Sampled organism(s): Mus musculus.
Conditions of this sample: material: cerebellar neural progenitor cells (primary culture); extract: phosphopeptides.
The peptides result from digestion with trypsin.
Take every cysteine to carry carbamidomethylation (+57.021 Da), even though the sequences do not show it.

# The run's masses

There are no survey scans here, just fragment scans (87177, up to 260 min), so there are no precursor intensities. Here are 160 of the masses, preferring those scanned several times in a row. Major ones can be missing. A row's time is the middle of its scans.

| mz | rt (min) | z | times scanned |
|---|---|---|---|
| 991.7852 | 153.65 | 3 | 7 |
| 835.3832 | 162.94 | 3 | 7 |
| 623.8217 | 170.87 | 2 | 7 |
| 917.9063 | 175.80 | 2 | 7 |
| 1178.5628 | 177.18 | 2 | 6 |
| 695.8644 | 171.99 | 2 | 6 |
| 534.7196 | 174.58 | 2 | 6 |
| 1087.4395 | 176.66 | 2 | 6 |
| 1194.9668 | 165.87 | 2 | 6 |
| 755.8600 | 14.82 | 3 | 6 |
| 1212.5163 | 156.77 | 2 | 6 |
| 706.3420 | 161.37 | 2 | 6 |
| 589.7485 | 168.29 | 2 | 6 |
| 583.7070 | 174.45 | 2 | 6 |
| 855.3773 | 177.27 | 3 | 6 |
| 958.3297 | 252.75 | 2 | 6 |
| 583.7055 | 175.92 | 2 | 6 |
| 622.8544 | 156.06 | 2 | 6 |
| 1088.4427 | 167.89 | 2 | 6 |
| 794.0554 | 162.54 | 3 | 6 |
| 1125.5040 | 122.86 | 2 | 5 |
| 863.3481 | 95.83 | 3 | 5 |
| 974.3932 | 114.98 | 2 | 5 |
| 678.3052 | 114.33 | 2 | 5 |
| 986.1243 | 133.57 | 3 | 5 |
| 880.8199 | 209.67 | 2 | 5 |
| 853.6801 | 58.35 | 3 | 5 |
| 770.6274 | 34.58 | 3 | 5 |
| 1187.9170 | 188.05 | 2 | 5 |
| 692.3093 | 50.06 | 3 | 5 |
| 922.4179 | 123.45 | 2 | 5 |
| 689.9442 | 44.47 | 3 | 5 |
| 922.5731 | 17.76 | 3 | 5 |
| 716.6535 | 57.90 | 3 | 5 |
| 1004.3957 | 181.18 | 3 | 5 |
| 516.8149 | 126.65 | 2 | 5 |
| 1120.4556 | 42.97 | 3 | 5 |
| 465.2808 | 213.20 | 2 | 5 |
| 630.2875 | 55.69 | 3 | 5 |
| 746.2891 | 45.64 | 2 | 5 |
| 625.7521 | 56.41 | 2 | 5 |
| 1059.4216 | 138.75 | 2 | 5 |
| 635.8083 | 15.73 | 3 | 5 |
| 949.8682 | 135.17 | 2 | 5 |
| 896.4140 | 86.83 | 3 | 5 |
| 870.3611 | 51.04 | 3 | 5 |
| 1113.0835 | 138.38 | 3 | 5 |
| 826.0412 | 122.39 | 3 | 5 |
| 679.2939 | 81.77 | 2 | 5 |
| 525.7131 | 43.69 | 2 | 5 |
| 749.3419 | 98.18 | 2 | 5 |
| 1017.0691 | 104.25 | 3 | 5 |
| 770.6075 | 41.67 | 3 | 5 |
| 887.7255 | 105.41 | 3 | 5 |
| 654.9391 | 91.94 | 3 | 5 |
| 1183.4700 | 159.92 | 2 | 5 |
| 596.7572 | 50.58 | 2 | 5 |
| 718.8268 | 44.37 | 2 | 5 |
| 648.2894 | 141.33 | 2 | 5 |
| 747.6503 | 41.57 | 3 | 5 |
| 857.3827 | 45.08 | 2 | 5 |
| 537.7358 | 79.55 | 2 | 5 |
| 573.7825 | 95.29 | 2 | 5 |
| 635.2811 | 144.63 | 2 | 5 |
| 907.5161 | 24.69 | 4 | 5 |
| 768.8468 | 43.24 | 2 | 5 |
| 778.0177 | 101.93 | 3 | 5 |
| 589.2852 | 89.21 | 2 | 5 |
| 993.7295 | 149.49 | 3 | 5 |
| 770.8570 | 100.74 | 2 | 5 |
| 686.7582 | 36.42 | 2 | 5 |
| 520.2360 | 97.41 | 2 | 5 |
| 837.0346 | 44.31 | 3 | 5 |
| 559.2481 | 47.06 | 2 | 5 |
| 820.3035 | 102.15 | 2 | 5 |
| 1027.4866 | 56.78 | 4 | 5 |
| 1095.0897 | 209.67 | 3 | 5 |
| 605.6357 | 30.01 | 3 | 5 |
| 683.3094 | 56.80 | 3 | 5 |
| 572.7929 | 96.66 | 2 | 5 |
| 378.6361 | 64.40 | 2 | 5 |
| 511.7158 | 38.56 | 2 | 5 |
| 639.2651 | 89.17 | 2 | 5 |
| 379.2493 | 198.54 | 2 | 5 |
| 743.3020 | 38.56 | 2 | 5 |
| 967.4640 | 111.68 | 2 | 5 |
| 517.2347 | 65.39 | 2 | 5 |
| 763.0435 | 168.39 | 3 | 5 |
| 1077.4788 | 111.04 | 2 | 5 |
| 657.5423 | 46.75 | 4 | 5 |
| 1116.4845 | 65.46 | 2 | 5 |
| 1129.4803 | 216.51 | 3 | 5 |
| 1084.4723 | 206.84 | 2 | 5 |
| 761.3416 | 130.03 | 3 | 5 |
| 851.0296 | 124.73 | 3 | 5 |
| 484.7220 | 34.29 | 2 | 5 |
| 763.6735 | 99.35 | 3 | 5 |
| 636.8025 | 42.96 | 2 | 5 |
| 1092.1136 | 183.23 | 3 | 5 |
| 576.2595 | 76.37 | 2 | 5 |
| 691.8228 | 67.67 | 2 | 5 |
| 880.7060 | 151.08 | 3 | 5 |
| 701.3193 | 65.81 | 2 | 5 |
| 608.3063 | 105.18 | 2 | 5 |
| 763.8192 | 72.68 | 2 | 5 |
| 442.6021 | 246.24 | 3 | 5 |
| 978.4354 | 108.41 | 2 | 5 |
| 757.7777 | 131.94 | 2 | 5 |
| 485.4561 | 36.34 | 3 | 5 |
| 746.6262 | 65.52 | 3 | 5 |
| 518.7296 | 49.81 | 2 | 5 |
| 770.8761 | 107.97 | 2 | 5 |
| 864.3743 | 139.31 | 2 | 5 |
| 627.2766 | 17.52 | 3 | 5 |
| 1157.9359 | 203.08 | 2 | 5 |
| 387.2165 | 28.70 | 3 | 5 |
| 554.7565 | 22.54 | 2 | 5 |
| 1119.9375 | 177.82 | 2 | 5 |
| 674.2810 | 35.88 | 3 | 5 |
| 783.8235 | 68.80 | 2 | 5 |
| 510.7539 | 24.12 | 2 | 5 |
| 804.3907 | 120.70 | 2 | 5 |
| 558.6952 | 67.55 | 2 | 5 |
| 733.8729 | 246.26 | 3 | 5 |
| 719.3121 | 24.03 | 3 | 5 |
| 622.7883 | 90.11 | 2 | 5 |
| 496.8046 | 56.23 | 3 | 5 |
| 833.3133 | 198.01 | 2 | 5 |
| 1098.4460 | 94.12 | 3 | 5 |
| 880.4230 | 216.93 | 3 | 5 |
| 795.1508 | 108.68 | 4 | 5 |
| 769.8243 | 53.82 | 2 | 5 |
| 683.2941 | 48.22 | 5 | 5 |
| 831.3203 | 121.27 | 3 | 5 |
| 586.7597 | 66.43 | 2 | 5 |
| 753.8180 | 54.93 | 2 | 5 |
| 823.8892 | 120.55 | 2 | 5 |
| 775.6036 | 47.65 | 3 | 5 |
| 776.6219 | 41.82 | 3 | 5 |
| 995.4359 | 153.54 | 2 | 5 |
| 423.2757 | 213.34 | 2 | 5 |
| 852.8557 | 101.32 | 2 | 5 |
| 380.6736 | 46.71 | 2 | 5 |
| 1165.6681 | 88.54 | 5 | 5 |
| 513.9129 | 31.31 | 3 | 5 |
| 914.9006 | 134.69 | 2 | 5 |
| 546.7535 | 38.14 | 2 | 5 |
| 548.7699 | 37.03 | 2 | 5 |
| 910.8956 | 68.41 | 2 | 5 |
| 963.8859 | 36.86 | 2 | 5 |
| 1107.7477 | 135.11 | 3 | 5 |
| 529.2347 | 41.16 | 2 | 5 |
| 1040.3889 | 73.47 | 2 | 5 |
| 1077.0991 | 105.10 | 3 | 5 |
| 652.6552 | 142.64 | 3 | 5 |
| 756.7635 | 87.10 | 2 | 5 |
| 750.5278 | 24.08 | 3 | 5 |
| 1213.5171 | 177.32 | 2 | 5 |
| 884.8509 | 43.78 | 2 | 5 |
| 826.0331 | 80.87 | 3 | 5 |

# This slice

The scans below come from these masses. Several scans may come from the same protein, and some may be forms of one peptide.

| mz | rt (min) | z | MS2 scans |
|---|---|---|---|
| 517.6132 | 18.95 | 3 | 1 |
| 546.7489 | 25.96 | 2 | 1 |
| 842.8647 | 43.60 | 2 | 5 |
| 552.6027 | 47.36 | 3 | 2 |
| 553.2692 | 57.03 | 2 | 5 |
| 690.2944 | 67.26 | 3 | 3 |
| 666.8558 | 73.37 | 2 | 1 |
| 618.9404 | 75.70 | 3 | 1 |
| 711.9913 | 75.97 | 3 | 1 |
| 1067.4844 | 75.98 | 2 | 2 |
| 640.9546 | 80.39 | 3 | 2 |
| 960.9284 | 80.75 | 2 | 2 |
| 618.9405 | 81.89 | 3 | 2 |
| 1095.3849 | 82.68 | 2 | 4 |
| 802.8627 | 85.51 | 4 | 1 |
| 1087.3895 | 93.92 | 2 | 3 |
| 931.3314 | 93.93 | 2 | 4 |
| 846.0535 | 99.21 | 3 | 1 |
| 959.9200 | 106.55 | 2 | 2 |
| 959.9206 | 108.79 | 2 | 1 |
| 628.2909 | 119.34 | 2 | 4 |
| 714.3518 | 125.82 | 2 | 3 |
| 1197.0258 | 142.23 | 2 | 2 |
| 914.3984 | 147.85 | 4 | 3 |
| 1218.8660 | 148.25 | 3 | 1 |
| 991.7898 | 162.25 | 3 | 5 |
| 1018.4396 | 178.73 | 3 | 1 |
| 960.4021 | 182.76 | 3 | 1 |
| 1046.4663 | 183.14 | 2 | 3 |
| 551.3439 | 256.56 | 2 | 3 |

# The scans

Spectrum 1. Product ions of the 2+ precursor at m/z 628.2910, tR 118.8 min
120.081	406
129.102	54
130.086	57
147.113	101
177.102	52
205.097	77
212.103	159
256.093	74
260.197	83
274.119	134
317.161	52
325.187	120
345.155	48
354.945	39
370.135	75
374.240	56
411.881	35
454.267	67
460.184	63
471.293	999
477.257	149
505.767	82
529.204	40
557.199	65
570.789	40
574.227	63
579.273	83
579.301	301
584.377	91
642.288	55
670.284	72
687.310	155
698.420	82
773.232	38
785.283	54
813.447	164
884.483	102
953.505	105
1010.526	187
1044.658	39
What each peak is:
* 120.081 = imm(F)
* 129.102 = y1-H2O
* 130.086 = y1-NH3
* 147.113 = y1
* 177.102 = a2
* 205.097 = b2
* 212.103 = int PN
* 260.197 = y2
* 274.119 = b3-H3PO4
* 325.187 = int NIP
* 345.155 = b4-H3PO4
* 374.240 = y3
* 454.267 = y4-NH3
* 460.184 = b5-H3PO4
* 471.293 = y4
* 477.257 = y9-H3PO4²⁺
* 505.767 = y10-H3PO4²⁺
* 574.227 = b6-H3PO4
* 579.301 = precursor-H3PO4²⁺
* 584.377 = y5
* 687.310 = b7-H3PO4
* 698.420 = y6
* 785.283 = b7
* 813.447 = y7
* 884.483 = y8
* 953.505 = y9-H3PO4
* 1010.526 = y10-H3PO4
Likeliest peptide: FGS(+79.97)ADNIPNLK (secure, 99%)

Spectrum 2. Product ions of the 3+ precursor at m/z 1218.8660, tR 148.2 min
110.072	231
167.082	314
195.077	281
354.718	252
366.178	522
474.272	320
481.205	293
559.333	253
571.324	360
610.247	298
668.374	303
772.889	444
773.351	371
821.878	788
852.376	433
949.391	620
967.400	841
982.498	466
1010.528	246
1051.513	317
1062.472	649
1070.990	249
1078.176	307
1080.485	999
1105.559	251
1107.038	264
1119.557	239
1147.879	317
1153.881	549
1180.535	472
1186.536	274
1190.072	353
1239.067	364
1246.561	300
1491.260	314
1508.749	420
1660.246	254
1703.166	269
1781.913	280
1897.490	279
What each peak is:
* 110.072 = imm(H)
* 366.178 = b3
* 481.205 = b4
* 610.247 = b5
* 772.889 = y14-H3PO4²⁺
* 773.351 = y13²⁺
* 821.878 = y14²⁺
* 852.376 = b7
* 949.391 = b8-H2O
* 967.400 = b8
* 982.498 = y8
* 1051.513 = y9-H3PO4
* 1062.472 = b9-H2O
* 1080.485 = b9
* 1107.038 = y20-H3PO4²⁺
* 1239.067 = y22-H3PO4²⁺
* 1246.561 = b11-H3PO4
Likeliest peptide: EVHDELEDLPS(+79.97)PPPPLS(+79.97)PPPTTS(+79.97)PHKQTEDK (probable, 85%)

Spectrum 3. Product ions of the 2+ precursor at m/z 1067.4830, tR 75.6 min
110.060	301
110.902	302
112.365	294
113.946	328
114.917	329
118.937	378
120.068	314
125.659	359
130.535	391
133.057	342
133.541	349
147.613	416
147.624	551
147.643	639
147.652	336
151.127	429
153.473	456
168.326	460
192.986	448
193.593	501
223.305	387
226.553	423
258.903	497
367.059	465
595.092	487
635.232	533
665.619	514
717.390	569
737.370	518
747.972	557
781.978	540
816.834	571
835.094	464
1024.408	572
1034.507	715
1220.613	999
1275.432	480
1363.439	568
What each peak is:
* 717.390 = y7
* 1034.507 = y10
* 1220.613 = y12
Likeliest peptide: S(+79.97)KSDSDTLSVETSPSSVATR (uncertain, 45%) or SKS(+79.97)DSDTLSVETSPSSVATR (outside chance, 5%) or SKSDS(+79.97)DTLSVETSPSSVATR (outside chance, 5%)
Same sequence; the site is what is uncertain.

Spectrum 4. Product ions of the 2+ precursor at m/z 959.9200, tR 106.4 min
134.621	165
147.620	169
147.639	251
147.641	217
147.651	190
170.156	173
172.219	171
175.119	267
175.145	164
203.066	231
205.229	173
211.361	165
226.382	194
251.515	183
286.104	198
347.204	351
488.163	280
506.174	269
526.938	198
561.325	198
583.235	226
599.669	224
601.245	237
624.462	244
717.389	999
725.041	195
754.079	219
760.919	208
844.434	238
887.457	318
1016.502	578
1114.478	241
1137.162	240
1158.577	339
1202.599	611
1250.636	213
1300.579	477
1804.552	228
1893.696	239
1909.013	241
What each peak is:
* 175.119 = y1
* 203.066 = b2
* 347.204 = y3
* 488.163 = b5-H2O
* 506.174 = b5
* 601.245 = b6-H2O
* 717.389 = y7
* 887.457 = y9-H3PO4
* 1016.502 = y10-H3PO4
* 1114.478 = y10
* 1202.599 = y12-H3PO4
* 1300.579 = y12
Likeliest peptide: SDSDTLSVETS(+79.97)PSSVATR (probable, 85%) or SDSDTLSVET(+79.97)SPSSVATR (outside chance, 5%)
Same sequence; the site is what is uncertain.

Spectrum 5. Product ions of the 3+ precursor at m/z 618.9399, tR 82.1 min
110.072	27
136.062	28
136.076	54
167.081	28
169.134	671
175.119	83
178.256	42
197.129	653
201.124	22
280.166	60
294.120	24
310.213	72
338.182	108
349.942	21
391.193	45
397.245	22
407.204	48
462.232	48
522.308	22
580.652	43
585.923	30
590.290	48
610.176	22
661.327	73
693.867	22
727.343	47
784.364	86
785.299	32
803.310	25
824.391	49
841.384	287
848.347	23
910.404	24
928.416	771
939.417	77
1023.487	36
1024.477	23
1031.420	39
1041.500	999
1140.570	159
What each peak is:
* 110.072 = imm(H)
* 136.076 = imm(Y)
* 175.119 = y1
* 294.120 = b3-H3PO4
* 391.193 = y3
* 407.204 = b4-H3PO4
* 462.232 = y4
* 590.290 = y5
* 661.327 = y6
* 727.343 = b14-H3PO4²⁺
* 785.299 = b7-H2O
* 803.310 = b7
* 824.391 = y7
* 939.417 = y8
* 1031.420 = b9
Likeliest peptide: S(+79.97)HSLPNSLDYAQASER (uncertain, 50%) or SHS(+79.97)LPNSLDYAQASER (outside chance, 35%)
Same sequence; the site is what is uncertain.

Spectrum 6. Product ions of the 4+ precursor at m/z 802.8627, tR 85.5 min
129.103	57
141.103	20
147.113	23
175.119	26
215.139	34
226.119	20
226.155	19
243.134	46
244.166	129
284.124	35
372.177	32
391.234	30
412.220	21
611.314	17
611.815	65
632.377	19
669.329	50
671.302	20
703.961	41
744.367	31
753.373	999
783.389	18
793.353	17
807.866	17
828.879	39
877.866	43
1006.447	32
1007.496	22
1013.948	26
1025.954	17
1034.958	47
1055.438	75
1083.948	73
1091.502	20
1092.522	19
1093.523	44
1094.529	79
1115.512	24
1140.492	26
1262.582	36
What each peak is:
* 175.119 = y1
* 215.139 = a2
* 243.134 = b2
* 284.124 = int GPE
* 372.177 = b3
* 703.961 = y16³⁺
* 783.389 = b8-H2O
* 828.879 = y13-H3PO4²⁺
* 877.866 = y13²⁺
* 1006.447 = y16-H3PO4²⁺
* 1034.958 = y17-H3PO4²⁺
* 1055.438 = y16²⁺
* 1083.948 = y17²⁺
* 1091.502 = y18-H3PO4²⁺
* 1140.492 = y18²⁺
Likeliest peptide: LEEVTAGTQLGPEEPCEQEDDNRS(+79.97)LRR (probable, 90%)

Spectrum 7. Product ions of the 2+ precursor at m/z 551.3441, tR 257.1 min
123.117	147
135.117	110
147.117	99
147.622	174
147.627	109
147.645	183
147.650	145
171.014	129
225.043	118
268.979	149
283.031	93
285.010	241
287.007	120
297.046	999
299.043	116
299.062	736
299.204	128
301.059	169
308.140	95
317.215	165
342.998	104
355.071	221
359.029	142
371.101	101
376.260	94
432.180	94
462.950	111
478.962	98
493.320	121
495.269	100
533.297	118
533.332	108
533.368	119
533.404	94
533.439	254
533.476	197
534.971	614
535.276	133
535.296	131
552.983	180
What each peak is: none made
Likeliest peptide: none found

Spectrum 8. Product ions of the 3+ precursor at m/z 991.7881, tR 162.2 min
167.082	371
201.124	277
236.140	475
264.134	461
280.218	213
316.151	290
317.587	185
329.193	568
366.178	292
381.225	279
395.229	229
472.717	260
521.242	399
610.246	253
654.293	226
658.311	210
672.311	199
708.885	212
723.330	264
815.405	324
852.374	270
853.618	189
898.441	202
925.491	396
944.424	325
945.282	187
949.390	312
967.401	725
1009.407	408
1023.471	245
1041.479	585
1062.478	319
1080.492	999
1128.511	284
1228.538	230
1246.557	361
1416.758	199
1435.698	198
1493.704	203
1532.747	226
Compared with scan 2, this peptide measures about 681.23 Da lighter. Recurring here: scan 2's b3, b5, b7, b8 and b9.
What each peak is:
* 201.124 = a2
* 366.178 = b3
* 381.225 = y3
* 395.229 = int PPLS
* 472.717 = y8²⁺
* 521.242 = y9²⁺
* 610.246 = b5
* 672.311 = b12-H3PO4²⁺
* 723.330 = b6
* 815.405 = y15²⁺
* 852.374 = b7
* 898.441 = y17-H3PO4²⁺
* 944.424 = y8
* 949.390 = b8-H2O
* 967.401 = b8
* 1023.471 = y9-H2O
* 1041.479 = y9
* 1062.478 = b9-H2O
* 1080.492 = b9
* 1128.511 = y10
* 1246.557 = b11-H3PO4
* 1435.698 = y13
* 1532.747 = y14
Likeliest peptide: EVHDELEDLPS(+79.97)PPPPLSPPPTTS(+79.97)PHK (favoured, 80%) or EVHDELEDLPS(+79.97)PPPPLSPPPT(+79.97)TSPHK (outside chance, 10%) or EVHDELEDLPS(+79.97)PPPPLSPPPTT(+79.97)SPHK (outside chance, 10%)
Same sequence; the site is what is uncertain.

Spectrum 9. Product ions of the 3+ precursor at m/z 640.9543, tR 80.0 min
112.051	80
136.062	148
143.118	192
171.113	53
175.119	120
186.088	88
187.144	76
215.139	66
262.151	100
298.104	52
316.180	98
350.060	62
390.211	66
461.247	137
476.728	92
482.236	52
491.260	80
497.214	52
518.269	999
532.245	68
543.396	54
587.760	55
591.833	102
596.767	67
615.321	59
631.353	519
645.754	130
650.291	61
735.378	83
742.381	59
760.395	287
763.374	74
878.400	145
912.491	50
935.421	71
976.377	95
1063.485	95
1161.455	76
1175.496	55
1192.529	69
What each peak is:
* 143.118 = a2
* 171.113 = b2
* 175.119 = y1
* 186.088 = int GQ
* 262.151 = y2
* 316.180 = y6²⁺
* 390.211 = y3
* 461.247 = y4
* 518.269 = y5
* 532.245 = b11-H3PO4²⁺
* 596.767 = b12-H3PO4²⁺
* 631.353 = y6
* 645.754 = b12²⁺
* 650.291 = b7-H3PO4
* 742.381 = y7-H2O
* 760.395 = y7
* 763.374 = b8-H3PO4
* 878.400 = b9-H3PO4
* 935.421 = b10-H3PO4
* 976.377 = b9
* 1063.485 = b11-H3PO4
* 1161.455 = b11
* 1192.529 = b12-H3PO4
Likeliest peptide: GLSDHAS(+79.97)LDGQELGAQSR (favoured, 65%) or GLS(+79.97)DHASLDGQELGAQSR (outside chance, 35%)
Same sequence; the site is what is uncertain.

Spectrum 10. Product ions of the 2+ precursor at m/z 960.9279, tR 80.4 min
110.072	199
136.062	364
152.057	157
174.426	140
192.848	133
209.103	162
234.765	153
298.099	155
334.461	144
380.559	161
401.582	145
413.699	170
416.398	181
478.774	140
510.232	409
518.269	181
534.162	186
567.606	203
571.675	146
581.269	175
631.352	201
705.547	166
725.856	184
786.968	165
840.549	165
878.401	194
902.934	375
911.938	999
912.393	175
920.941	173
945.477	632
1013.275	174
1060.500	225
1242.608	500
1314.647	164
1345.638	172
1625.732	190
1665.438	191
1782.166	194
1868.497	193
What each peak is:
* 110.072 = imm(H)
* 209.103 = int HA
* 510.232 = b5
* 518.269 = y5
* 581.269 = b6
* 631.352 = y6
* 725.856 = y14-H3PO4²⁺
* 878.401 = b9-H3PO4
* 911.938 = precursor-H3PO4²⁺
* 945.477 = y9
* 1060.500 = y10
* 1242.608 = y12-H3PO4
Likeliest peptide: GLSDHAS(+79.97)LDGQELGAQSR (probable, 90%)

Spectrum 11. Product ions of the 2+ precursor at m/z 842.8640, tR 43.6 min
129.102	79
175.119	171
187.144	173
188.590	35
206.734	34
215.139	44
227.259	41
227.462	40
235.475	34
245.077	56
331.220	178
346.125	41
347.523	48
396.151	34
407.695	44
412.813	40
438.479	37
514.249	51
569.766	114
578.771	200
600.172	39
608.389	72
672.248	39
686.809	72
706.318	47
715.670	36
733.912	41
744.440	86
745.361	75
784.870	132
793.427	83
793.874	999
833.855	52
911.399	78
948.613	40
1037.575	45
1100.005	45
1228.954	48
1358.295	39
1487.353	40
What each peak is:
* 175.119 = y1
* 187.144 = a2
* 215.139 = b2
* 245.077 = int DE
* 331.220 = y2
* 346.125 = int TDE
* 407.695 = y7-H3PO4²⁺
* 514.249 = y9-H3PO4²⁺
* 578.771 = y10-H3PO4²⁺
* 686.809 = y12-H3PO4²⁺
* 745.361 = y6
* 793.874 = precursor-H3PO4²⁺
* 833.855 = precursor-H2O²⁺
Likeliest peptide: TLTDEVNS(+79.97)PDSDRR (probable, 95%)

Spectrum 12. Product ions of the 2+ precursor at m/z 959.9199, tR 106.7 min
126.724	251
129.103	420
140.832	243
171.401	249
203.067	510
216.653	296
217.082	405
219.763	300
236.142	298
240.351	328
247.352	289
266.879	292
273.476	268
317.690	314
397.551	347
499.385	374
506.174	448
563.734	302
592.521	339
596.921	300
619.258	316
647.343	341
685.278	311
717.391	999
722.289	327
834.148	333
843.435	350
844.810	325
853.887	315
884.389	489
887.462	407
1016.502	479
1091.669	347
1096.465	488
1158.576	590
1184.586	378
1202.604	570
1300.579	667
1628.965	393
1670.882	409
Same precursor as scan 4 and at about the same time. The peaks in common include scan 4's b2, b5, y7 and y12.
What each peak is:
* 203.067 = b2
* 506.174 = b5
* 619.258 = b6
* 717.391 = y7
* 884.389 = y8
* 887.462 = y9-H3PO4
* 1016.502 = y10-H3PO4
* 1096.465 = y10-H2O
* 1202.604 = y12-H3PO4
* 1300.579 = y12
Likeliest peptide: SDSDTLSVETS(+79.97)PSSVATR (probable, 85%)

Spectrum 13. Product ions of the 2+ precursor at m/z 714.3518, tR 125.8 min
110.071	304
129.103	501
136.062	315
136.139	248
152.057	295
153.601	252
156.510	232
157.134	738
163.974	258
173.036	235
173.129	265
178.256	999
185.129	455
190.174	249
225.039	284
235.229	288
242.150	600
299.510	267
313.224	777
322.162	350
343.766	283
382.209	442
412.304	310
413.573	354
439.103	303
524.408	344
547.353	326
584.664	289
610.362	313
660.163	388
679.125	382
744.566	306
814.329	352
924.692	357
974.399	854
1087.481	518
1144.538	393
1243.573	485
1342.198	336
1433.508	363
What each peak is:
* 129.103 = y1-H2O
* 157.134 = a2
* 185.129 = b2
* 242.150 = b3
* 974.399 = y8
* 1087.481 = y9
* 1243.573 = y11
Likeliest peptide: ALGVISNFQSS(+79.97)PK (favoured, 70%) or ALGVISNFQS(+79.97)SPK (outside chance, 15%)
Same sequence; the site is what is uncertain.

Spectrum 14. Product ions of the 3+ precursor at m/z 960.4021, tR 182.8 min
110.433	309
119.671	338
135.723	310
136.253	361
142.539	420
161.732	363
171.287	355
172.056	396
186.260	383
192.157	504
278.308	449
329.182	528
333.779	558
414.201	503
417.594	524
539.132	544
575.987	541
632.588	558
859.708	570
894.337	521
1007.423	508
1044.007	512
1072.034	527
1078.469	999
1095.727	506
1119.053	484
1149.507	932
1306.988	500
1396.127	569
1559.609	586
What each peak is:
* 894.337 = y8
* 1007.423 = y9
* 1078.469 = y10
* 1149.507 = y11
Likeliest peptide: KDS(+79.97)LDLDVEAASS(+79.97)PAAAALEEDDSSGR (outside chance, 30%) or KDSLDLDVEAAS(+79.97)S(+79.97)PAAAALEEDDSSGR (outside chance, 20%) or KDS(+79.97)LDLDVEAAS(+79.97)SPAAAALEEDDSSGR (outside chance, 10%)
Same sequence; the site is what is uncertain.

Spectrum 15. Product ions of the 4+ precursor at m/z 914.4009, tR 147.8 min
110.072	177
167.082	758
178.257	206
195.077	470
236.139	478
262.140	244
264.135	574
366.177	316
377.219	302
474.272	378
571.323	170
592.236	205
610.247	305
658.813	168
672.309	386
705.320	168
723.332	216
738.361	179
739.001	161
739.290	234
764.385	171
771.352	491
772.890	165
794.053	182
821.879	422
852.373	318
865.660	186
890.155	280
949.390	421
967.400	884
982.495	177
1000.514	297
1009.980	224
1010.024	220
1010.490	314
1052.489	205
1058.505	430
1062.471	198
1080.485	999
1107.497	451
The same neutral mass as scan 2, at another charge and at about the same time. The peaks in common include that scan's b3, b5, b7, b8, b9, y8 and y14²⁺.
What each peak is:
* 110.072 = imm(H)
* 262.140 = y2
* 366.177 = b3
* 592.236 = b5-H2O
* 610.247 = b5
* 672.309 = b12-H3PO4²⁺
* 705.320 = b6-H2O
* 723.332 = b6
* 772.890 = y14-H3PO4²⁺
* 821.879 = y14²⁺
* 852.373 = b7
* 949.390 = b8-H2O
* 967.400 = b8
* 982.495 = y8
* 1009.980 = y18-H3PO4²⁺
* 1010.490 = y18-H3PO4²⁺ isotope
* 1052.489 = a9
* 1058.505 = y19-H3PO4²⁺
* 1062.471 = b9-H2O
* 1080.485 = b9
* 1107.497 = y19²⁺
Likeliest peptide: EVHDELEDLPS(+79.97)PPPPLS(+79.97)PPPTTS(+79.97)PHKQTEDK (favoured, 65%) or EVHDELEDLPS(+79.97)PPPPLS(+79.97)PPPT(+79.97)TSPHKQTEDK (outside chance, 10%) or EVHDELEDLPS(+79.97)PPPPLS(+79.97)PPPTT(+79.97)SPHKQTEDK (outside chance, 10%)
Same sequence; the site is what is uncertain.

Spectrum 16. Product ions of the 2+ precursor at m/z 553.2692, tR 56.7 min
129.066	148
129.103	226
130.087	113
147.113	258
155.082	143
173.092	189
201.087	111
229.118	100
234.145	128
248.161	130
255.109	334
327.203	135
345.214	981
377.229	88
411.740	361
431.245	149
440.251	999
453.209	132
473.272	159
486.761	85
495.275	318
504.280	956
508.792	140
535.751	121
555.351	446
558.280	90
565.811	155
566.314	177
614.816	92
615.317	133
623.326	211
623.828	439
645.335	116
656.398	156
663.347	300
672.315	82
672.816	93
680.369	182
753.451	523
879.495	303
What each peak is:
* 129.066 = b2
* 129.103 = y1-H2O
* 130.087 = y1-NH3
* 147.113 = y1
* 248.161 = y2
* 255.109 = b4-H3PO4
* 327.203 = y3-H2O
* 345.214 = y3
* 377.229 = y7²⁺
* 411.740 = y8-H3PO4²⁺
* 440.251 = y9-H3PO4²⁺
* 453.209 = b6-H3PO4
* 504.280 = precursor-H3PO4²⁺
* 555.351 = y5
* 656.398 = y6
* 663.347 = b8-H3PO4
* 753.451 = y7
* 879.495 = y9-H3PO4
Likeliest peptide: GAGS(+79.97)PTPLPTK (secure, 99%)

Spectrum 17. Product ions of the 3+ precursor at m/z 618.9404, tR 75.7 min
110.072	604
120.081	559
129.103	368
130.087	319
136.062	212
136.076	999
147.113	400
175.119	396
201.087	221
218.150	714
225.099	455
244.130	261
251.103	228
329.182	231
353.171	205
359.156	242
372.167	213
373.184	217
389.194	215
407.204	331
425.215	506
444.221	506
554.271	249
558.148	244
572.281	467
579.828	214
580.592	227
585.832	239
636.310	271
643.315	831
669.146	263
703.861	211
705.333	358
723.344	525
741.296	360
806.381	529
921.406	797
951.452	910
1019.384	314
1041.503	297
What each peak is:
* 110.072 = imm(H)
* 136.076 = imm(Y)
* 175.119 = y1
* 225.099 = b2
* 353.171 = b7-H2O²⁺
* 373.184 = y3-H3PO4
* 407.204 = b4-H2O
* 425.215 = b4
* 444.221 = y4-H3PO4
* 572.281 = y5-H3PO4
* 636.310 = b6
* 643.315 = y6-H3PO4
* 705.333 = b7-H2O
* 723.344 = b7
* 741.296 = y6
* 806.381 = y7-H3PO4
* 921.406 = y8-H3PO4
* 951.452 = b9
* 1019.384 = y8
Likeliest peptide: SHSLPNSLDYAQAS(+79.97)ER (secure, 99%)

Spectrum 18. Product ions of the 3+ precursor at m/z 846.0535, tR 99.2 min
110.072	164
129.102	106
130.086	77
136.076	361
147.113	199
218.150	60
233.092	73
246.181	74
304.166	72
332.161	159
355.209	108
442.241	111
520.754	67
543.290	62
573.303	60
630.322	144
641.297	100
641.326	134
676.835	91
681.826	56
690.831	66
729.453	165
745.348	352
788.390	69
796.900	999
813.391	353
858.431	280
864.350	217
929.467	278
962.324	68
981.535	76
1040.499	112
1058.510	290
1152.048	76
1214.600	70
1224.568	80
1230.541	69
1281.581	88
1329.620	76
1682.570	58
What each peak is:
* 110.072 = imm(H)
* 129.102 = y1-H2O
* 130.086 = y1-NH3
* 136.076 = imm(Y)
* 147.113 = y1
* 218.150 = y2
* 233.092 = b2-H3PO4
* 332.161 = b3-H3PO4
* 355.209 = y3
* 442.241 = y4
* 520.754 = y10-H2O²⁺
* 543.290 = y5
* 573.303 = b5-H3PO4
* 630.322 = y6
* 641.297 = b12-H3PO4²⁺
* 690.831 = b13-H3PO4²⁺
* 745.348 = y7
* 813.391 = precursor-H3PO4³⁺
* 858.431 = y8
* 929.467 = y9
* 1040.499 = y10-H2O
* 1058.510 = y10
* 1214.600 = y12
* 1224.568 = b11-H3PO4
* 1281.581 = b12-H3PO4
* 1329.620 = y13
Likeliest peptide: YS(+79.97)VLQQHAEADGVEALDSTSHAK (secure, 99%)

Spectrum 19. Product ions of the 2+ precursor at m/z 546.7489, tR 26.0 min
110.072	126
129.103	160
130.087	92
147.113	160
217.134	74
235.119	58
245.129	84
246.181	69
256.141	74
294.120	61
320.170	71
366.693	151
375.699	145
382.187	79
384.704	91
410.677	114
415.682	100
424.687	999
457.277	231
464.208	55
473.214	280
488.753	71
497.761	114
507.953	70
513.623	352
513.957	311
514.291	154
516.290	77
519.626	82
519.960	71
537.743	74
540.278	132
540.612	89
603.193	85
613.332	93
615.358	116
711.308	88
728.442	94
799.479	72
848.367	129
What each peak is:
* 110.072 = imm(H)
* 129.103 = y1-H2O
* 130.087 = y1-NH3
* 147.113 = y1
* 217.134 = a2
* 235.119 = int PH
* 245.129 = b2
* 246.181 = y2
* 375.699 = y7-H3PO4²⁺
* 382.187 = b3
* 415.682 = y7-H2O²⁺
* 424.687 = y7²⁺
* 457.277 = y4
* 464.208 = y8-H2O²⁺
* 473.214 = y8²⁺
* 497.761 = precursor-H3PO4²⁺
* 537.743 = precursor-H2O²⁺
* 613.332 = y6-H3PO4
* 711.308 = y6
* 848.367 = y7
Likeliest peptide: FPHSS(+79.97)PNVK (favoured, 65%) or FPHS(+79.97)SPNVK (outside chance, 30%)
Same sequence; the site is what is uncertain.

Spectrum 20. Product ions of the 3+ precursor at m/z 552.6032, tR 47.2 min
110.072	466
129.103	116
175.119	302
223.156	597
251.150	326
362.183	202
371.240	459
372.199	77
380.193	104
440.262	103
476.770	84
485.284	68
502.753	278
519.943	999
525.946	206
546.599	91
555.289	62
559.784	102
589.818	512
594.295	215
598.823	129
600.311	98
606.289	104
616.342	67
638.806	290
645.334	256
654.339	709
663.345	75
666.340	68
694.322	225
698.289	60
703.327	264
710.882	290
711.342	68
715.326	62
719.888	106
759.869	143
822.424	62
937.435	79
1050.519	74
What each peak is:
* 110.072 = imm(H)
* 175.119 = y1
* 223.156 = a2
* 251.150 = b2
* 362.183 = b3-H2O
* 371.240 = y3
* 380.193 = b3
* 440.262 = y4-H3PO4
* 476.770 = y9-H3PO4²⁺
* 519.943 = precursor-H3PO4³⁺
* 546.599 = precursor-H2O³⁺
* 555.289 = y5-H3PO4
* 559.784 = b10²⁺
* 589.818 = y11-H3PO4²⁺
* 594.295 = b11-H3PO4²⁺
* 606.289 = b5
* 638.806 = y11²⁺
* 654.339 = y12-H3PO4²⁺
* 694.322 = y12-H2O²⁺
* 703.327 = y12²⁺
* 710.882 = y13-H3PO4²⁺
* 759.869 = y13²⁺
* 1050.519 = y9
Likeliest peptide: HIEPELAGRDS(+79.97)PVR (secure, 99%)

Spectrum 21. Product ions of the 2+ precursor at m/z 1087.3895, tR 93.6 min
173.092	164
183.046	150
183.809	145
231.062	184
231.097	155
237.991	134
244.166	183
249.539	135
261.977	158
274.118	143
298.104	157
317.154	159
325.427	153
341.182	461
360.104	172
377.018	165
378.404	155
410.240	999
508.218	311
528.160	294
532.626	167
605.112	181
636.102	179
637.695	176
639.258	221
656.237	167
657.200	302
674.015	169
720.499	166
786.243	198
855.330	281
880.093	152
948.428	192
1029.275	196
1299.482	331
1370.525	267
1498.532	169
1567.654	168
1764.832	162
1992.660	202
What each peak is:
* 173.092 = a2
* 231.062 = int DD
* 244.166 = y2
* 298.104 = b3-H2O
* 360.104 = int DDE
* 410.240 = y4-H3PO4
* 508.218 = y4
* 528.160 = b5-H2O
* 639.258 = y5
* 657.200 = b6-H2O
* 786.243 = b7-H2O
* 855.330 = y7
* 1299.482 = y11
* 1370.525 = y12
Likeliest peptide: EADDDEEADDDVSEMPS(+79.97)PK (probable, 90%)

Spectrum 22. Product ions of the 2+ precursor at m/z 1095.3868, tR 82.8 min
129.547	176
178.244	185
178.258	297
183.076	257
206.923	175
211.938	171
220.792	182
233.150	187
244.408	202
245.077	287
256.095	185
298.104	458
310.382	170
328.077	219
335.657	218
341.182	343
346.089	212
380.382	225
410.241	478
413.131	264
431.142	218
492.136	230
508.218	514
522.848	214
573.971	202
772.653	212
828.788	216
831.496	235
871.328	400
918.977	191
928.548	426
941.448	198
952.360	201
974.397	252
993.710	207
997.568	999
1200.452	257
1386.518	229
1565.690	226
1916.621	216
Against scan 21, this peptide measures about 15.99 Da heavier. Recurring here: scan 21's y4. Moved by the same mass: that scan's y7 to 871.328, y12 to 1386.518.
What each peak is:
* 183.076 = b2-H2O
* 298.104 = b3-H2O
* 346.089 = int DDD
* 410.241 = y4-H3PO4
* 413.131 = b4-H2O
* 431.142 = b4
* 508.218 = y4
* 871.328 = y7
* 1200.452 = y10
* 1386.518 = y12
Likeliest peptide: EADDDEEADDDVSEM(+15.99)PS(+79.97)PK (probable, 90%)

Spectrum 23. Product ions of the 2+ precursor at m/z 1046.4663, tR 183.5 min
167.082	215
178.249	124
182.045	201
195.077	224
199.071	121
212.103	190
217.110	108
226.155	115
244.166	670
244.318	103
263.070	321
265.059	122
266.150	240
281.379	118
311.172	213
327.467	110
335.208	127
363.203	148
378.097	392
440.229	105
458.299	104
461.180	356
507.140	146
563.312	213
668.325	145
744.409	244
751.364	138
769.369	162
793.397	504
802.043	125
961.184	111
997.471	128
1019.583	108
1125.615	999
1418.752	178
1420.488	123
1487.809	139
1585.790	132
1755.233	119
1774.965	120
What each peak is:
* 199.071 = b2-CH4SO
* 212.103 = int PN
* 226.155 = y2-H2O
* 244.166 = y2
* 263.070 = b2
* 265.059 = int PS(+79.97)
* 311.172 = int VPN
* 378.097 = b3
* 458.299 = y4
* 461.180 = int PS(+79.97)PV
* 507.140 = b4
* 563.312 = y10²⁺
* 668.325 = int PNVEEV
* 744.409 = y14-H3PO4²⁺
* 793.397 = y14²⁺
* 997.471 = precursor-H3PO4²⁺
* 1125.615 = y10
* 1487.809 = y14-H3PO4
* 1585.790 = y14
Likeliest peptide: DM(+15.99)DEPS(+79.97)PVPNVEEVTLPK (probable, 90%)

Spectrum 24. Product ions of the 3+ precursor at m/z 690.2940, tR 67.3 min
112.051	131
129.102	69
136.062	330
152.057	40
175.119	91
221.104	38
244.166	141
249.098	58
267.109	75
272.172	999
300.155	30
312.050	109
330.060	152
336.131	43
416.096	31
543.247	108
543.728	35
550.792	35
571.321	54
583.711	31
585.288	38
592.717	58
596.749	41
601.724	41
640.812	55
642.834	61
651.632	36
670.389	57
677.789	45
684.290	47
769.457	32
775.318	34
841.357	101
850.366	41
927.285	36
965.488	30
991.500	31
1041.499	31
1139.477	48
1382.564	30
What each peak is:
* 175.119 = y1
* 249.098 = b2-H2O
* 267.109 = b2
* 272.172 = y2
* 300.155 = int IAD
* 336.131 = b3-H3PO4
* 416.096 = b3-H2O
* 571.321 = y5
* 601.724 = b10-H3PO4²⁺
* 670.389 = y6
* 684.290 = precursor-H2O³⁺
* 769.457 = y7
* 850.366 = b15-H3PO4²⁺
Likeliest peptide: EHS(+79.97)PSES(+79.97)EKEVVIADPR (uncertain, 45%) or EHS(+79.97)PS(+79.97)ESEKEVVIADPR (uncertain, 45%)
Same sequence; the site is what is uncertain.

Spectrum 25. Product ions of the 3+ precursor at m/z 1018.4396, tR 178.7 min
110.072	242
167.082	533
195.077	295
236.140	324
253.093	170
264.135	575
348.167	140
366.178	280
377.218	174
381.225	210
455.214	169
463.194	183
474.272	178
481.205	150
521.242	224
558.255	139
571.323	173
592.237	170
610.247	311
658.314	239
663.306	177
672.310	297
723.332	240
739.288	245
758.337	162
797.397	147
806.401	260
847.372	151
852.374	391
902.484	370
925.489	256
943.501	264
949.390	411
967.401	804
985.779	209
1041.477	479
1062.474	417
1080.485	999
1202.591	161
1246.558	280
Relative to scan 2, this peptide measures about 601.28 Da lighter. The peaks in common include that scan's b3, b4, b5, b7, b8 and b9. Shifted by that mass, divided by the ion's charge: that scan's y8 to 381.225 (y3 here), y14²⁺ to 521.242 (y9²⁺ here).
What each peak is:
* 110.072 = imm(H)
* 253.093 = int HD
* 348.167 = b3-H2O
* 366.178 = b3
* 381.225 = y3
* 455.214 = int EDLP
* 463.194 = b4-H2O
* 481.205 = b4
* 521.242 = y9²⁺
* 592.237 = b5-H2O
* 610.247 = b5
* 672.310 = b12-H3PO4²⁺
* 723.332 = b6
* 758.337 = y13²⁺
* 806.401 = y15-H3PO4²⁺
* 847.372 = y7
* 852.374 = b7
* 943.501 = y9-H3PO4
* 949.390 = b8-H2O
* 967.401 = b8
* 985.779 = precursor-H3PO4³⁺
* 1041.477 = y9
* 1062.474 = b9-H2O
* 1080.485 = b9
* 1246.558 = b11-H3PO4
Likeliest peptide: EVHDELEDLPS(+79.97)PPPPLS(+79.97)PPPTTS(+79.97)PHK (probable, 85%) or EVHDELEDLPS(+79.97)PPPPLS(+79.97)PPPTT(+79.97)SPHK (outside chance, 5%) or EVHDELEDLPS(+79.97)PPPPLS(+79.97)PPPT(+79.97)TSPHK (outside chance, 5%)
Same sequence; the site is what is uncertain.

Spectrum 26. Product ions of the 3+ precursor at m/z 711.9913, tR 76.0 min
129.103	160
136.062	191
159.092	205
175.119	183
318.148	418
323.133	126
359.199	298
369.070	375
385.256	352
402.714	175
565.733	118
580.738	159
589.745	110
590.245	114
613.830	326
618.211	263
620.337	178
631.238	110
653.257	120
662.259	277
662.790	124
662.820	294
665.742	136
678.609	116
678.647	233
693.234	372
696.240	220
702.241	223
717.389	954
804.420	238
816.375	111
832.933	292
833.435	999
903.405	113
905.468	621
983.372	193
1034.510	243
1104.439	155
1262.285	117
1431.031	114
What each peak is:
* 175.119 = y1
* 359.199 = y7²⁺
* 402.714 = y8²⁺
* 620.337 = y6
* 717.389 = y7
* 804.420 = y8
* 816.375 = b8-H3PO4
* 903.405 = b9-H3PO4
* 905.468 = y9
* 983.372 = b9-H2O
* 1034.510 = y10
Likeliest peptide: S(+79.97)KSDSDTLSVETSPSSVATR (outside chance, 30%) or SKSDS(+79.97)DTLSVETSPSSVATR (outside chance, 20%) or SKS(+79.97)DSDTLSVETSPSSVATR (outside chance, 20%) or SKSDSDT(+79.97)LSVETSPSSVATR (outside chance, 10%)
Same sequence; the site is what is uncertain.

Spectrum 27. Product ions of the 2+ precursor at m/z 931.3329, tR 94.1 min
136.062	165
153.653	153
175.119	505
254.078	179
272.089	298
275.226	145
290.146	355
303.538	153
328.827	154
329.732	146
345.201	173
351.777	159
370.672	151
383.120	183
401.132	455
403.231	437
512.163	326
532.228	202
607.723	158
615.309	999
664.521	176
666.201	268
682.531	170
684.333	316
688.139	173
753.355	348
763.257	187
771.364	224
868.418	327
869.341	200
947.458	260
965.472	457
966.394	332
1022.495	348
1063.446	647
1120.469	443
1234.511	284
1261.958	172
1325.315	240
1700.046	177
What each peak is:
* 175.119 = y1
* 272.089 = b3-H3PO4
* 290.146 = y2
* 401.132 = b4-H3PO4
* 403.231 = y3
* 532.228 = y9²⁺
* 615.309 = y5
* 684.333 = y6-H3PO4
* 771.364 = y7-H3PO4
* 868.418 = y8-H3PO4
* 869.341 = y7
* 965.472 = y9-H3PO4
* 966.394 = y8
* 1022.495 = y10-H3PO4
* 1063.446 = y9
* 1120.469 = y10
* 1234.511 = y11
Likeliest peptide: SS(+79.97)DEENGPPSS(+79.97)PDLDR (uncertain, 60%) or S(+79.97)SDEENGPPSS(+79.97)PDLDR (outside chance, 35%)
Same sequence; the site is what is uncertain.

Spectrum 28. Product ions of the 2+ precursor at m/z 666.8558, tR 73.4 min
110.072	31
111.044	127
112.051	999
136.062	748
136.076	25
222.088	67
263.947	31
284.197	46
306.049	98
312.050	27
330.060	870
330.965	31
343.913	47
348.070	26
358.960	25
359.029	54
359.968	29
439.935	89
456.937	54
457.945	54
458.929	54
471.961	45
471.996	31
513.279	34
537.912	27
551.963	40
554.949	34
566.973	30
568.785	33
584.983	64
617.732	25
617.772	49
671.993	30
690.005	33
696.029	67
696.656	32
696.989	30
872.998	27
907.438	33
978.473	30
What each peak is:
* 284.197 = b3
* 907.438 = y9
* 978.473 = y10
Likeliest peptide: GILAADESTGSIAK (uncertain, 55%)

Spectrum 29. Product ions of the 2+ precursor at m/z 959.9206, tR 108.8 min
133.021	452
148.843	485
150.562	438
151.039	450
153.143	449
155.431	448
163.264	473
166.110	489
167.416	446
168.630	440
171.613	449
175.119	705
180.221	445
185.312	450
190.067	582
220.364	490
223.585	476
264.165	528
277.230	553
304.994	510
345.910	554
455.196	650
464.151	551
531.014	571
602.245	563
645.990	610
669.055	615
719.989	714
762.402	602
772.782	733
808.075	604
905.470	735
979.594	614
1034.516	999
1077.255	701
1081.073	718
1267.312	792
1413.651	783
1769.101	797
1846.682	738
What each peak is:
* 175.119 = y1
* 905.470 = y9
* 1034.516 = y10
Likeliest peptide: S(+79.97)DSDTLSVETSPSSVATR (outside chance, 30%) or SDSDT(+79.97)LSVETSPSSVATR (outside chance, 15%) or SDSDTLS(+79.97)VETSPSSVATR (outside chance, 10%)
Same sequence; the site is what is uncertain.

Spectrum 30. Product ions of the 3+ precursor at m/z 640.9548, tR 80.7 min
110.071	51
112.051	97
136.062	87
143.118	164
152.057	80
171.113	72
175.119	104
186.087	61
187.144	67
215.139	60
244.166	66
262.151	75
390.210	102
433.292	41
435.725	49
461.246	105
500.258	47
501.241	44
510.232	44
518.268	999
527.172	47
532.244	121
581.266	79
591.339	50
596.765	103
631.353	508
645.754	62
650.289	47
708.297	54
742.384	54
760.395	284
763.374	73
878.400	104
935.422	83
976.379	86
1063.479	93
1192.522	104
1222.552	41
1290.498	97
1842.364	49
The same neutral mass as scan 10, in a different charge state and at about the same time. The peaks in common include that scan's b5, b6, y5 and y6.
What each peak is:
* 110.071 = imm(H)
* 143.118 = a2
* 171.113 = b2
* 175.119 = y1
* 186.087 = int GQ
* 262.151 = y2
* 390.210 = y3
* 435.725 = y8-H2O²⁺
* 461.246 = y4
* 500.258 = y5-H2O
* 501.241 = y5-NH3
* 510.232 = b5
* 518.268 = y5
* 532.244 = b11-H3PO4²⁺
* 581.266 = b6
* 596.765 = b12-H3PO4²⁺
* 631.353 = y6
* 645.754 = b12²⁺
* 650.289 = b7-H3PO4
* 742.384 = y7-H2O
* 760.395 = y7
* 763.374 = b8-H3PO4
* 878.400 = b9-H3PO4
* 935.422 = b10-H3PO4
* 976.379 = b9
* 1063.479 = b11-H3PO4
* 1192.522 = b12-H3PO4
* 1290.498 = b12
Likeliest peptide: GLSDHAS(+79.97)LDGQELGAQSR (secure, 99%)

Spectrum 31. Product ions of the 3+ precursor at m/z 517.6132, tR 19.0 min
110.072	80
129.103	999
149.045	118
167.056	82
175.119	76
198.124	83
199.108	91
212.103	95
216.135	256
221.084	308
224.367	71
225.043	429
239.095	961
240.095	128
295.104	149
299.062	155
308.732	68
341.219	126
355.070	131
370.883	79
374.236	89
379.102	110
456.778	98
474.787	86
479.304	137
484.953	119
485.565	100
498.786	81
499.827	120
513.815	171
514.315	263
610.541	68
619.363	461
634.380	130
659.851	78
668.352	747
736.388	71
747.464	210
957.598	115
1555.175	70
What each peak is:
* 110.072 = imm(H)
* 129.103 = y1-H2O
* 198.124 = b2-H2O
* 199.108 = b2-NH3
* 216.135 = b2
* 341.219 = y3
* 374.236 = y6²⁺
* 379.102 = int PNS(+79.97)
* 479.304 = y8²⁺
* 484.953 = precursor-H3PO4³⁺
* 513.815 = y9-H3PO4²⁺
* 619.363 = y11-H3PO4²⁺
* 634.380 = y5
* 668.352 = y11²⁺
* 747.464 = y6
* 957.598 = y8
Likeliest peptide: SKPNS(+79.97)PILHRPPK (secure, 99%)

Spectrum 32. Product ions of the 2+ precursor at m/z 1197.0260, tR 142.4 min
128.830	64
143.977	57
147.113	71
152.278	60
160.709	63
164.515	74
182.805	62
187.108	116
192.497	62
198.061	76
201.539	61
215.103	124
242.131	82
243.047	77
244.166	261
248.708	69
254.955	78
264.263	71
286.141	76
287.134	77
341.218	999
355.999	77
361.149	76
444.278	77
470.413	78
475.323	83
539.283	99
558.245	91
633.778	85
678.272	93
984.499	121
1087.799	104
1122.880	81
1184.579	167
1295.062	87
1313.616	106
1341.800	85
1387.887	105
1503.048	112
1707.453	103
What each peak is:
* 147.113 = y1
* 187.108 = a2
* 215.103 = b2
* 244.166 = y2
* 286.141 = b3
* 287.134 = int QSA
* 341.218 = y3
* 984.499 = y9
* 1184.579 = y11
* 1313.616 = y12
Likeliest peptide: DVAEGNVS(+79.97)DLEAEEEVQSAPPK (probable, 90%)

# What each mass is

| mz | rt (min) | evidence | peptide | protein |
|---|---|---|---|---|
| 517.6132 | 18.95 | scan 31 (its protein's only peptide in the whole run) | SKPNS(+79.97)PILHRPPK | Sirt6 (rests on one peptide) |
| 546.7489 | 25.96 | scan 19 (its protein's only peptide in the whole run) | FPHSS(+79.97)PNVK (site uncertain) | Dgkb (rests on one peptide) |
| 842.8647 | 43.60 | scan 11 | TLTDEVNS(+79.97)PDSDRR | Smarcc2 |
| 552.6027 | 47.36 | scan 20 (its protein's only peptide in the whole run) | HIEPELAGRDS(+79.97)PVR | Ccz1 (rests on one peptide) |
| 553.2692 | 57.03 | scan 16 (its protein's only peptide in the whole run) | GAGS(+79.97)PTPLPTK | Bicra (rests on one peptide) |
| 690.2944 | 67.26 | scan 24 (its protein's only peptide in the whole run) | EHS(+79.97)PSES(+79.97)EKEVVIADPR (site uncertain) | Nfx1 (rests on one peptide) |
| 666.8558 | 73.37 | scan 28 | GILAADESTGSIAK (uncertain) | Aldoa, if the peptide is right |
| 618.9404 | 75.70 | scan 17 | SHSLPNSLDYAQAS(+79.97)ER | Rmdn3 |
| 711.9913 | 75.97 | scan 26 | S(+79.97)KSDSDTLSVETSPSSVATR (site uncertain) | Dnmt1 |
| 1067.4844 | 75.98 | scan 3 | S(+79.97)KSDSDTLSVETSPSSVATR (only a guess) | Dnmt1, if the peptide is right |
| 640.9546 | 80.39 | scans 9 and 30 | GLSDHAS(+79.97)LDGQELGAQSR | Sh3bp5l |
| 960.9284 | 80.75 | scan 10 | GLSDHAS(+79.97)LDGQELGAQSR | Sh3bp5l |
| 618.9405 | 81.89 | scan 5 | S(+79.97)HSLPNSLDYAQASER (site uncertain) | Rmdn3 |
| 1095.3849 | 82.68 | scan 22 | EADDDEEADDDVSEM(+15.99)PS(+79.97)PK | Dnmt1 |
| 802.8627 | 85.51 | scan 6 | LEEVTAGTQLGPEEPCEQEDDNRS(+79.97)LRR | Dnmt1 |
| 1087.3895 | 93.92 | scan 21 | EADDDEEADDDVSEMPS(+79.97)PK | Dnmt1 |
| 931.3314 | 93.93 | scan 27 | SS(+79.97)DEENGPPSS(+79.97)PDLDR (site uncertain) | Akt1s1 |
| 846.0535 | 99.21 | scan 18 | YS(+79.97)VLQQHAEADGVEALDSTSHAK | Sort1 |
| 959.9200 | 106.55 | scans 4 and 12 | SDSDTLSVETS(+79.97)PSSVATR | Dnmt1 |
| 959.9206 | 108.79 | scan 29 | S(+79.97)DSDTLSVETSPSSVATR (only a guess) | Dnmt1, if the peptide is right |
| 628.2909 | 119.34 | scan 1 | FGS(+79.97)ADNIPNLK | Tmcc1 |
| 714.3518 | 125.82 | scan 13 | ALGVISNFQSS(+79.97)PK (site uncertain) | Tmcc1 |
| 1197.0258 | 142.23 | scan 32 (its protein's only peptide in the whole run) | DVAEGNVS(+79.97)DLEAEEEVQSAPPK | Tti1 (rests on one peptide) |
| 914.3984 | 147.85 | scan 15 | EVHDELEDLPS(+79.97)PPPPLS(+79.97)PPPTTS(+79.97)PHKQTEDK (site uncertain) | Gphn |
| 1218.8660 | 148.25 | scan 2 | EVHDELEDLPS(+79.97)PPPPLS(+79.97)PPPTTS(+79.97)PHKQTEDK | Gphn |
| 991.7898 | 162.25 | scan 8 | EVHDELEDLPS(+79.97)PPPPLSPPPTTS(+79.97)PHK (site uncertain) | Gphn |
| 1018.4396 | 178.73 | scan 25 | EVHDELEDLPS(+79.97)PPPPLS(+79.97)PPPTTS(+79.97)PHK (site uncertain) | Gphn |
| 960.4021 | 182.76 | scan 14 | KDS(+79.97)LDLDVEAASS(+79.97)PAAAALEEDDSSGR (only a guess) | Rmdn3, if the peptide is right |
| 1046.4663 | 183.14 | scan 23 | DM(+15.99)DEPS(+79.97)PVPNVEEVTLPK | Smarcc2 |
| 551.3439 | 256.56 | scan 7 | no label | - |

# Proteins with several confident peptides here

- Scans 1 and 13: 2 peptides of Transmembrane and coiled-coil domains protein 1 (Tmcc1, Q69ZZ6). These scans cover residues 376-386 and 400-412 of its 649 residues.
- Scans 2, 8, 15 and 25: 2 peptides of Gephyrin (Gphn, Q8BUV3). These scans cover residues 178-208 of its 769 residues.
- Scans 4, 6, 12, 21, 22 and 26: 4 peptides of DNA (cytosine-5)-methyltransferase 1 (Dnmt1, P13864). These scans cover residues 138-157, 217-243 and 701-719 of its 1620 residues. Scans 3 and 29 may belong here too.
- Scans 11 and 23: 2 peptides of SWI/SNF complex subunit SMARCC2 (Smarcc2, Q6PDG5). These scans cover residues 276-289 and 342-359 of its 1213 residues.